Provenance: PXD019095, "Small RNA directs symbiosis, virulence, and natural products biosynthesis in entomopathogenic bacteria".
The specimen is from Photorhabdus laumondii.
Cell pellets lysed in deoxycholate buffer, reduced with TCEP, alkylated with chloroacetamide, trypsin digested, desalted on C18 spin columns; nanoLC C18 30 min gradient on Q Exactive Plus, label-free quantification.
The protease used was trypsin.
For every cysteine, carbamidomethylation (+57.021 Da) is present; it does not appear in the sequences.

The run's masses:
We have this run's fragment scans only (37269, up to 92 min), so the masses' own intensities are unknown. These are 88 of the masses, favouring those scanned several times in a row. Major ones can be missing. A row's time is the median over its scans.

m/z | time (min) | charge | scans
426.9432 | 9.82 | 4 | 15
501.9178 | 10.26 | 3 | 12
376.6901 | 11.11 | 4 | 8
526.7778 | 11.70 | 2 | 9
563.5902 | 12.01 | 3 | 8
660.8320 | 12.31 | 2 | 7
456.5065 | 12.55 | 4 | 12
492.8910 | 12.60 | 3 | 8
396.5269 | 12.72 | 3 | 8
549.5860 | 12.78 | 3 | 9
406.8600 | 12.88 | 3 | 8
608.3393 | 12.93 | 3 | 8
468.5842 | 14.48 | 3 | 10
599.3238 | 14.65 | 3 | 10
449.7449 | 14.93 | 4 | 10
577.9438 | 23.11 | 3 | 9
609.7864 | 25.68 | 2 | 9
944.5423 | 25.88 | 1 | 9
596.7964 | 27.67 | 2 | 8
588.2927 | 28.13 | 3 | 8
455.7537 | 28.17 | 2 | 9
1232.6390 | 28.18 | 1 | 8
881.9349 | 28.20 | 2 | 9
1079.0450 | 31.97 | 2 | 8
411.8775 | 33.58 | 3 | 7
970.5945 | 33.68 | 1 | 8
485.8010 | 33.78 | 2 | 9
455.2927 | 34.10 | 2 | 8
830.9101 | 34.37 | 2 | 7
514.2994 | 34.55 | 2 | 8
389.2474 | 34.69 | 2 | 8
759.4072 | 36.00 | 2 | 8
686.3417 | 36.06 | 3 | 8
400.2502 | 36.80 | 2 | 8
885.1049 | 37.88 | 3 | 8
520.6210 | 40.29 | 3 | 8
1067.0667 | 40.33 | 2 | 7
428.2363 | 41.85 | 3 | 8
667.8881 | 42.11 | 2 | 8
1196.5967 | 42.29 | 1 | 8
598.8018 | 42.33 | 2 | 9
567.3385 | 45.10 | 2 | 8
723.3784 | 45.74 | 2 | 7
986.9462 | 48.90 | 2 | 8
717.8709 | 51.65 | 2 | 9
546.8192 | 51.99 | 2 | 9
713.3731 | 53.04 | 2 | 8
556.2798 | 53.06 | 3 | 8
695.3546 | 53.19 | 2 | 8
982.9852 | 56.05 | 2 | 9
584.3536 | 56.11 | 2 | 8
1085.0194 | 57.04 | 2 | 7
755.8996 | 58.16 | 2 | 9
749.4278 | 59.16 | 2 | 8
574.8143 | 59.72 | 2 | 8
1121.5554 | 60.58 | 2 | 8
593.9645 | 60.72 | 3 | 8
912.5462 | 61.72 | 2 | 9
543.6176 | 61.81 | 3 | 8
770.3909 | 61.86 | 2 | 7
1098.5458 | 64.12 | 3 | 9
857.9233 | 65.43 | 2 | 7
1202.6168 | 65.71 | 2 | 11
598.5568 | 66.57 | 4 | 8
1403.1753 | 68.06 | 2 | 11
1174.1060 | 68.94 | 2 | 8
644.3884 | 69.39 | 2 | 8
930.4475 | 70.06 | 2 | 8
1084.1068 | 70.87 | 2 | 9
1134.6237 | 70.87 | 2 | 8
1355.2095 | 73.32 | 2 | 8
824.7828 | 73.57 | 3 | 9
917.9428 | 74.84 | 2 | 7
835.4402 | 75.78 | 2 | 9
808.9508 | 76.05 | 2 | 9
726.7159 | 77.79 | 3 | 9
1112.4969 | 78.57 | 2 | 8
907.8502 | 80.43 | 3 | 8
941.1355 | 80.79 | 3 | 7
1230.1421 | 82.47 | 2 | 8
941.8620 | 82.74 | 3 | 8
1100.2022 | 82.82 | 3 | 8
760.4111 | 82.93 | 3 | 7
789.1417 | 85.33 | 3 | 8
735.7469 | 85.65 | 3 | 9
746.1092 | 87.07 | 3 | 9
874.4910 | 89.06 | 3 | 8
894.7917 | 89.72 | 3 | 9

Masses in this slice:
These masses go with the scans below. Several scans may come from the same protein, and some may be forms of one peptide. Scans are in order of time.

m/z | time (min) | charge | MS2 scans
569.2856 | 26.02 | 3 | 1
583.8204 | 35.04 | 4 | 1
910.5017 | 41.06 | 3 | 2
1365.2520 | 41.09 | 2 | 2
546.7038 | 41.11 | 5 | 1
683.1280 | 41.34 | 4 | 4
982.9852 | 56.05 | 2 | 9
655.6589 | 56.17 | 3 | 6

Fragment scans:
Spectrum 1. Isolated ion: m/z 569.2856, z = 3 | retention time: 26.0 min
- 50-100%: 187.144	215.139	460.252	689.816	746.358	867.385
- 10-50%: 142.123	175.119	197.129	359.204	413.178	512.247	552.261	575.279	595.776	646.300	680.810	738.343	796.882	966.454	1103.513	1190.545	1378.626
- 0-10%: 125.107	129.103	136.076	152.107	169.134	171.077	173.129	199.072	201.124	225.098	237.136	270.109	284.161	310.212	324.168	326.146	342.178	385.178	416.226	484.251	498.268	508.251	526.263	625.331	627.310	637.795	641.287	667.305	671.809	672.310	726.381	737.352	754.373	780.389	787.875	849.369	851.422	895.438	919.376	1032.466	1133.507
First choice: ITISTSHVEYDTPSR (prob. 99%)
Ion assignments:
  136.076 immonium Y
  173.129 internal IS-CO
  175.119 y1
  187.144 a2
  197.129 b2-H2O
  201.124 internal IS
  215.139 b2
  225.098 internal SH
  237.136 internal HV
  310.212 b3-H2O
  324.168 internal SHV
  326.146 internal TSH
  342.178 y3-NH3
  359.204 y3
  413.178 internal STSH
  460.252 y4
  552.261 y9++
  575.279 y5
  595.776 y10++
  646.300 y11++
  680.810 y12-H2O++
  689.816 y12++
  737.352 y13-H2O++
  738.343 y6
  746.358 y13++
  787.875 y14-H2O++
  796.882 y14++
  849.369 y7-H2O
  867.385 y7
  966.454 y8
  1103.513 y9
  1190.545 y10
  1378.626 y12

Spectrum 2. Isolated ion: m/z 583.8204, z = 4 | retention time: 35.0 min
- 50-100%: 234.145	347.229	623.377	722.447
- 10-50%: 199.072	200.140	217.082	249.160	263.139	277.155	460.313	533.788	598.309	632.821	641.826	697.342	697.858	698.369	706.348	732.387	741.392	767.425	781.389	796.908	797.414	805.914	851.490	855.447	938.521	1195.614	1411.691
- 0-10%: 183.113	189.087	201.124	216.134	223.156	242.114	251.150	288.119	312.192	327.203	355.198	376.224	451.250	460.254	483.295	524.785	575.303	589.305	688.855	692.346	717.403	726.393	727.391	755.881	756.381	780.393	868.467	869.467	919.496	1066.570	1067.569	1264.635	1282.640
First choice: AKPGSIKPHTTFESEVYILSK (prob. 90%)
Ion assignments:
  183.113 b2-NH3
  189.087 internal ES-CO
  199.072 internal ES-H2O
  200.140 b2
  201.124 internal SI
  216.134 y2-H2O
  217.082 internal ES
  234.145 y2
  242.114 internal PGS
  249.160 internal YI-CO
  263.139 internal VY
  277.155 internal YI
  312.192 y5++
  347.229 y3
  355.198 internal PGSI
  376.224 internal VYI
  460.313 y4
  483.295 internal PGSIK
  623.377 y5
  722.447 y6
  732.387 b14-H2O++
  741.392 b14++
  796.908 b15-H2O++
  797.414 b15-H2O++ isotope
  805.914 b15++
  851.490 y7
  855.447 b16++
  938.521 y8
  1067.569 y9

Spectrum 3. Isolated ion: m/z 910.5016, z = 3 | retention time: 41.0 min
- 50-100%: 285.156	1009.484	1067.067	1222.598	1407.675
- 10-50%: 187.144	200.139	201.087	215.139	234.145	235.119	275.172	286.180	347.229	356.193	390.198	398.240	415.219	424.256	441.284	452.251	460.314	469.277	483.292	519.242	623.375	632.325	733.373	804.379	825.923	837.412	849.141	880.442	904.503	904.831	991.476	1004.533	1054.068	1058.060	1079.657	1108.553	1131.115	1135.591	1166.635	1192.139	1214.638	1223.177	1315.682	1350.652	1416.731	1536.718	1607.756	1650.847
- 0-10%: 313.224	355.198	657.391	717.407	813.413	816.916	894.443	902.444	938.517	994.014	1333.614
Compared with scan 2, the neutral mass is about 397.23 Da heavier. Recurring here: scan 2's y2, y3, y4, y5 and y8. Shifted by that mass, divided by the ion's charge: that scan's b15++ to 1004.533 (b19++ here), b16++ to 1054.068 (b20++ here).
First choice: GQVLAKPGSIKPHTTFESEVYILSK (prob. 99%)
Ion assignments:
  200.139 internal AK
  234.145 y2
  235.119 internal PH
  285.156 b3
  313.224 internal LAK
  347.229 y3
  355.198 internal PGSI
  398.240 b4
  441.284 a5
  452.251 b5-NH3
  460.314 y4
  469.277 b5
  483.292 internal PGSIK
  623.375 y5
  657.391 b13++
  816.916 y14-H2O++
  825.923 y14++
  904.503 prec-H2O+++
  904.831 prec-NH3+++
  938.517 y8
  1004.533 b19++
  1054.068 b20++
  1058.060 y19-H2O++
  1067.067 y19++
  1079.657 b11
  1131.115 y20++
  1135.591 b21++
  1166.635 y21++
  1192.139 b22++
  1214.638 y10
  1223.177 y22++
  1315.682 y11
  1416.731 y12
  1650.847 y14

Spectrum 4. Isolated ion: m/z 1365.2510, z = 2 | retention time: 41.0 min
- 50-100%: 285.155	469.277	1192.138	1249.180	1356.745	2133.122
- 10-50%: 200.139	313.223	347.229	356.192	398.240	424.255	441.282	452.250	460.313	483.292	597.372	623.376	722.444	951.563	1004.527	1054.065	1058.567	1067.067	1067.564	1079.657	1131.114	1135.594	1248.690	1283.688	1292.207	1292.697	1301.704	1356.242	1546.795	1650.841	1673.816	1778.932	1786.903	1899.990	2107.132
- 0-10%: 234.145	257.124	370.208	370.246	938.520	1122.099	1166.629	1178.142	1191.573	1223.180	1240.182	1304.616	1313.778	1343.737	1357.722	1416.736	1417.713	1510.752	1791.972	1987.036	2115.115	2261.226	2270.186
The same neutral mass as scan 3, in a different charge state and at about the same time. The peaks in common include that scan's y5, y8, y12, y14, y19++, y20++, y21++ and y22++.
First choice: GQVLAKPGSIKPHTTFESEVYILSK (prob. 99%)
Ion assignments:
  200.139 internal AK
  234.145 y2
  285.155 b3
  313.223 internal LAK
  347.229 y3
  370.208 internal KPGS
  370.246 a4
  398.240 b4
  441.282 a5
  452.250 b5-NH3
  460.313 y4
  469.277 b5
  483.292 internal PGSIK
  597.372 b6
  623.376 y5
  722.444 y6
  938.520 y8
  951.563 b10
  1004.527 b19++
  1054.065 b20++
  1067.067 y19++
  1067.564 y9
  1079.657 b11
  1122.099 y20-H2O++
  1131.114 y20++
  1135.594 b21++
  1166.629 y21++
  1192.138 b22++
  1223.180 y22++
  1248.690 b23++
  1249.180 b23++ isotope
  1283.688 b24-NH3++
  1292.207 b24++
  1292.697 b24++ isotope
  1313.778 b13
  1356.242 prec-H2O++
  1356.745 prec-NH3++
  1416.736 y12
  1650.841 y14
  1778.932 y15
  1791.972 b17
  2107.132 b20
  2115.115 y19-H2O
  2133.122 y19
  2261.226 y20
  2270.186 b21

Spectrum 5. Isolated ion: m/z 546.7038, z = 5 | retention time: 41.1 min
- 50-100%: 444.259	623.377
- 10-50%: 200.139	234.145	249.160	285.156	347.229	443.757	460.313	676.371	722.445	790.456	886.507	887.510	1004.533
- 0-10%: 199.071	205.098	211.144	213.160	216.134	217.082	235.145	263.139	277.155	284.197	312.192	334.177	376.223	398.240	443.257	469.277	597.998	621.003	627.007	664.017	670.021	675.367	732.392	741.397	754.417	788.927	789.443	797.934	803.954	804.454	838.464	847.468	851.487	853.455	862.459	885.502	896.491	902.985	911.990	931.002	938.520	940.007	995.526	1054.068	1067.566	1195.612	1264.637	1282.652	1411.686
Same neutral mass as scan 3, in a different charge state and at about the same time. Shared peaks include scan 3's b5, b19++, b20++, y2, y3, y4, y5 and y8.
First choice: GQVLAKPGSIKPHTTFESEVYILSK (prob. 99%)
Ion assignments:
  199.071 internal ES-H2O
  200.139 internal AK
  213.160 internal VL
  216.134 y2-H2O
  217.082 internal ES
  234.145 y2
  235.145 internal VY-CO
  249.160 internal YI-CO
  263.139 internal VY
  277.155 internal YI
  284.197 internal VLA
  285.156 b3
  312.192 y5++
  347.229 y3
  376.223 b8++
  398.240 b4
  460.313 y4
  469.277 b5
  597.998 b17+++
  623.377 y5
  627.007 b18+++
  670.021 b19+++
  722.445 y6
  754.417 y20+++
  851.487 y7
  896.491 b17++
  931.002 b18-H2O++
  938.520 y8
  940.007 b18++
  995.526 b19-H2O++
  1004.533 b19++
  1054.068 b20++
  1067.566 y9

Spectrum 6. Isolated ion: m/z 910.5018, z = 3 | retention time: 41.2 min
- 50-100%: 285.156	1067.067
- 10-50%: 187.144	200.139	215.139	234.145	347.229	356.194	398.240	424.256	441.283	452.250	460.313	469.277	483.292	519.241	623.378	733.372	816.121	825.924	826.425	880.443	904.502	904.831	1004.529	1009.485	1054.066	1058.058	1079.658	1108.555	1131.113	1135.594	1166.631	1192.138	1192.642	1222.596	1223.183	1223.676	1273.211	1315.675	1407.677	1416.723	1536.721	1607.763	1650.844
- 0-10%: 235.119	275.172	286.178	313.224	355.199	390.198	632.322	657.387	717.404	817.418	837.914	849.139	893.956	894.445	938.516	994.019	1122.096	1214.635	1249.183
Same precursor as scan 3 and at about the same time. Recurring here: scan 3's y11, y12, y14, y14++, y19++, y20++, y21++ and y22++.
First choice: GQVLAKPGSIKPHTTFESEVYILSK (prob. 99%)
Ion assignments:
  200.139 internal AK
  234.145 y2
  235.119 internal PH
  285.156 b3
  313.224 internal LAK
  347.229 y3
  355.199 internal PGSI
  398.240 b4
  441.283 a5
  452.250 b5-NH3
  460.313 y4
  469.277 b5
  483.292 internal PGSIK
  623.378 y5
  657.387 b13++
  825.924 y14++
  826.425 y14++ isotope
  904.502 prec-H2O+++
  904.831 prec-NH3+++
  938.516 y8
  1004.529 b19++
  1054.066 b20++
  1058.058 y19-H2O++
  1067.067 y19++
  1079.658 b11
  1131.113 y20++
  1135.594 b21++
  1166.631 y21++
  1192.138 b22++
  1192.642 b22++ isotope
  1214.635 y10
  1223.183 y22++
  1223.676 y22++ isotope
  1315.675 y11
  1416.723 y12
  1650.844 y14

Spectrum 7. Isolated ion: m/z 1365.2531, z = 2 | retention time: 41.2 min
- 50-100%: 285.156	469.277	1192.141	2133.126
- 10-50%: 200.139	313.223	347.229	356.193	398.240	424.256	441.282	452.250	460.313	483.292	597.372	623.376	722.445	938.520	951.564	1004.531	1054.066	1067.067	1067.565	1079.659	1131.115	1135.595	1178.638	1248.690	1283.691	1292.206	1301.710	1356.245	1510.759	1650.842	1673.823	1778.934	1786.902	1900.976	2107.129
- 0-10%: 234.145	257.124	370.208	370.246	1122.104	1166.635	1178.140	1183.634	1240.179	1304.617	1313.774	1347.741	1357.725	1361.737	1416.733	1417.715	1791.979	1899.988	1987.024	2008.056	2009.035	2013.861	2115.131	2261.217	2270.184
Same precursor as scan 4 and at about the same time. Shared peaks include scan 4's y12, y14, y15, y19, y19++, y20, y20++ and y21++.
First choice: GQVLAKPGSIKPHTTFESEVYILSK (prob. 99%)
Ion assignments:
  200.139 internal AK
  234.145 y2
  285.156 b3
  313.223 internal LAK
  347.229 y3
  370.208 internal KPGS
  370.246 a4
  398.240 b4
  441.282 a5
  452.250 b5-NH3
  460.313 y4
  469.277 b5
  483.292 internal PGSIK
  597.372 b6
  623.376 y5
  722.445 y6
  938.520 y8
  951.564 b10
  1004.531 b19++
  1054.066 b20++
  1067.067 y19++
  1067.565 y9
  1079.659 b11
  1122.104 y20-H2O++
  1131.115 y20++
  1135.595 b21++
  1166.635 y21++
  1183.634 b22-NH3++
  1192.141 b22++
  1248.690 b23++
  1283.691 b24-NH3++
  1292.206 b24++
  1313.774 b13
  1356.245 prec-H2O++
  1416.733 y12
  1417.715 y12 isotope
  1650.842 y14
  1778.934 y15
  1791.979 b17
  2008.056 b19
  2009.035 b19 isotope
  2107.129 b20
  2115.131 y19-H2O
  2133.126 y19
  2261.217 y20
  2270.184 b21

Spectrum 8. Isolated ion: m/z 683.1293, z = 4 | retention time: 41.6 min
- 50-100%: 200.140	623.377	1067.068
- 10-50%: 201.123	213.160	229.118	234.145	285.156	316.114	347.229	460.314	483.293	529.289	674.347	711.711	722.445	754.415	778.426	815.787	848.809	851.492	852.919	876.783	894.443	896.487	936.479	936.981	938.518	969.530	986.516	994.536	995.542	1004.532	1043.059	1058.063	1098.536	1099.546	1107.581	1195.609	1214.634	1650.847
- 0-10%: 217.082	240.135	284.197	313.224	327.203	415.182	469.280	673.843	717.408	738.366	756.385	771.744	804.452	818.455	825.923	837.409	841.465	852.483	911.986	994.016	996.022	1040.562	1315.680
Same neutral mass as scan 4, in a different charge state. Shared peaks include scan 4's y2, y3, y4, y5, y6, y8, y14 and y19++.
First choice: GQVLAKPGSIKPHTTFESEVYILSK (prob. 99%)
Ion assignments:
  200.140 internal AK
  201.123 internal SI
  213.160 internal VL
  217.082 internal ES
  229.118 internal EV
  234.145 y2
  284.197 internal VLA
  285.156 b3
  313.224 internal LAK
  347.229 y3
  460.314 y4
  469.280 b5
  483.293 internal PGSIK
  623.377 y5
  711.711 y19+++
  722.445 y6
  754.415 y20+++
  815.787 y22+++
  825.923 y14++
  848.809 y23+++
  851.492 y7
  852.483 y7 isotope
  896.487 b17++
  938.518 y8
  996.022 b19-NH3++
  1004.532 b19++
  1058.063 y19-H2O++
  1067.068 y19++
  1214.634 y10
  1315.680 y11
  1650.847 y14
Probably mixed in: AIAAAQQALPAWR, charge 2, m/z 683.88; its peaks: b4 327.203, y4 529.289, y7 841.465, y8 969.530, y9 1040.562

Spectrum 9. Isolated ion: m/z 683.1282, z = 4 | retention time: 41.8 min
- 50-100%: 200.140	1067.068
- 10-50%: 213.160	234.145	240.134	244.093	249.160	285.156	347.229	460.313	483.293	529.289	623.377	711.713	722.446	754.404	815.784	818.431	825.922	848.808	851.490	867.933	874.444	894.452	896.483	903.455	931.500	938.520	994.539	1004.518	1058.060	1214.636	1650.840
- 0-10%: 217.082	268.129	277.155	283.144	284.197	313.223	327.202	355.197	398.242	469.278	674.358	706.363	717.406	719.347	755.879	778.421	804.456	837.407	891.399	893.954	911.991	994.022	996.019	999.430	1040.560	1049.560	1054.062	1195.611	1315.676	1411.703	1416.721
The same neutral mass as scan 6, at another charge. The peaks in common include scan 6's y5, y8, y10, y11, y12, y14, y14++ and y19++.
First choice: GQVLAKPGSIKPHTTFESEVYILSK (prob. 99%)
Ion assignments:
  200.140 internal AK
  213.160 internal VL
  217.082 internal ES
  234.145 y2
  249.160 internal YI-CO
  268.129 b3-NH3
  277.155 internal YI
  284.197 internal VLA
  285.156 b3
  313.223 internal LAK
  347.229 y3
  355.197 internal PGSI
  398.242 b4
  460.313 y4
  469.278 b5
  483.293 internal PGSIK
  623.377 y5
  711.713 y19+++
  722.446 y6
  815.784 y22+++
  825.922 y14++
  848.808 y23+++
  851.490 y7
  931.500 b18-NH3++
  938.520 y8
  996.019 b19-NH3++
  1049.560 y9-H2O
  1054.062 b20++
  1058.060 y19-H2O++
  1067.068 y19++
  1214.636 y10
  1315.676 y11
  1416.721 y12
  1650.840 y14

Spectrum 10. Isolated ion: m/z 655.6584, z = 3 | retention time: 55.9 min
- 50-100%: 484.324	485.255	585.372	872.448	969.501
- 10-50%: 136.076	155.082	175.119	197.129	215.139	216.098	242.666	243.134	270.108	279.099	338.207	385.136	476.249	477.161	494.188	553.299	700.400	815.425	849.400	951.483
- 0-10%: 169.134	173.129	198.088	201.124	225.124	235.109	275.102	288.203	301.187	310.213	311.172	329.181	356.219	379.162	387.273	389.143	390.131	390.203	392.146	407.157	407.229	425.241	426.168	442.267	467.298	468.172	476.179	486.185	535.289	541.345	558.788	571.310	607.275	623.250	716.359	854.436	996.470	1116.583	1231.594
First choice: ELLSQYDFPGDDTPVIR (prob. 99%)
Ion assignments:
  136.076 immonium Y
  155.082 internal PG
  169.134 internal PV-CO
  173.129 internal LS-CO
  175.119 y1
  197.129 internal PV
  198.088 internal SQ-H2O
  201.124 internal LS
  215.139 a2
  216.098 internal SQ
  225.124 b2-H2O
  242.666 y4++
  243.134 b2
  270.108 internal PGD
  279.099 internal YD
  288.203 y2
  310.213 internal PVI
  311.172 internal LSQ-H2O
  329.181 internal LSQ
  338.207 b3-H2O
  356.219 b3
  379.162 internal SQY
  385.136 internal PGDD
  387.273 y3
  407.157 internal QYD
  425.241 b4-H2O
  426.168 internal YDF
  442.267 internal LLSQ
  467.298 y4-NH3
  476.249 y9-H2O++
  484.324 y4
  485.255 y9++
  486.185 internal PGDDT
  494.188 internal SQYD
  553.299 b5-H2O
  558.788 y10++
  571.310 b5
  585.372 y5
  700.400 y6
  716.359 b6-H2O
  815.425 y7
  849.400 b7
  854.436 y8-H2O
  872.448 y8
  951.483 y9-H2O
  969.501 y9
  996.470 b8
  1231.594 y11

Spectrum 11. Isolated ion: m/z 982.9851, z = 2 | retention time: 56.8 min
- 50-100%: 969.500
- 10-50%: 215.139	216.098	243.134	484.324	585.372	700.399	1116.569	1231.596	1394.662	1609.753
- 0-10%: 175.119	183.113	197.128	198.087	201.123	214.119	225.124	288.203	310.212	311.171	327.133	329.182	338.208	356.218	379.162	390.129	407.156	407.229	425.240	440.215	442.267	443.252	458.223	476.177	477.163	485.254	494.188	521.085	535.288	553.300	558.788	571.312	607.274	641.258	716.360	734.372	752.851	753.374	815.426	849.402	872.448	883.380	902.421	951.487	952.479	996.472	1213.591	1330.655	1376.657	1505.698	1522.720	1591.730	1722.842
Same neutral mass as scan 10, at another charge. Shared peaks include that scan's y5, y6, y7, y8, y9, y9++, y10++ and y11.
First choice: ELLSQYDFPGDDTPVIR (prob. 99%)
Ion assignments:
  175.119 y1
  183.113 internal LS-H2O
  197.128 internal PV
  198.087 internal SQ-H2O
  201.123 internal LS
  215.139 a2
  216.098 internal SQ
  225.124 b2-H2O
  243.134 b2
  288.203 y2
  310.212 internal PVI
  311.171 internal LSQ-H2O
  329.182 internal LSQ
  338.208 b3-H2O
  356.218 b3
  379.162 internal SQY
  407.156 internal QYD
  425.240 b4-H2O
  442.267 internal LLSQ
  443.252 b4
  484.324 y4
  485.254 y9++
  494.188 internal SQYD
  553.300 b5-H2O
  558.788 y10++
  571.312 b5
  585.372 y5
  700.399 y6
  716.360 b6-H2O
  734.372 b6
  752.851 y13-H2O++
  815.426 y7
  849.402 b7
  872.448 y8
  951.487 y9-H2O
  952.479 y9-NH3
  969.500 y9
  996.472 b8
  1116.569 y10
  1213.591 y11-H2O
  1231.596 y11
  1376.657 y12-H2O
  1394.662 y12
  1505.698 y13-NH3
  1522.720 y13
  1591.730 y14-H2O
  1609.753 y14
  1722.842 y15

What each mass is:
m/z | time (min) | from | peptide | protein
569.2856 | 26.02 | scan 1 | ITISTSHVEYDTPSR | tuf1 (or a close relative)
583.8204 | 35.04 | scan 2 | AKPGSIKPHTTFESEVYILSK | tuf1 (or a close relative)
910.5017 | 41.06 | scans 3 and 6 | GQVLAKPGSIKPHTTFESEVYILSK | tuf1 (or a close relative)
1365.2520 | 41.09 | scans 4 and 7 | GQVLAKPGSIKPHTTFESEVYILSK | tuf1 (or a close relative)
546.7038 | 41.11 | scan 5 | GQVLAKPGSIKPHTTFESEVYILSK | tuf1 (or a close relative)
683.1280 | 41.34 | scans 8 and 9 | GQVLAKPGSIKPHTTFESEVYILSK | tuf1 (or a close relative)
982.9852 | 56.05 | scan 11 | ELLSQYDFPGDDTPVIR | tuf1 (or a close relative)
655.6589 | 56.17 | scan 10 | ELLSQYDFPGDDTPVIR | tuf1 (or a close relative)

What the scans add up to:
- Scans 1, 2, 3, 4, 5, 6, 7, 8, 9, 10 and 11: 4 peptides of Elongation factor Tu 1 (tuf1, Q7N9B1). These scans cover residues 61-75, 156-172 and 290-314 of its 394 residues. Each could also come from a close relative.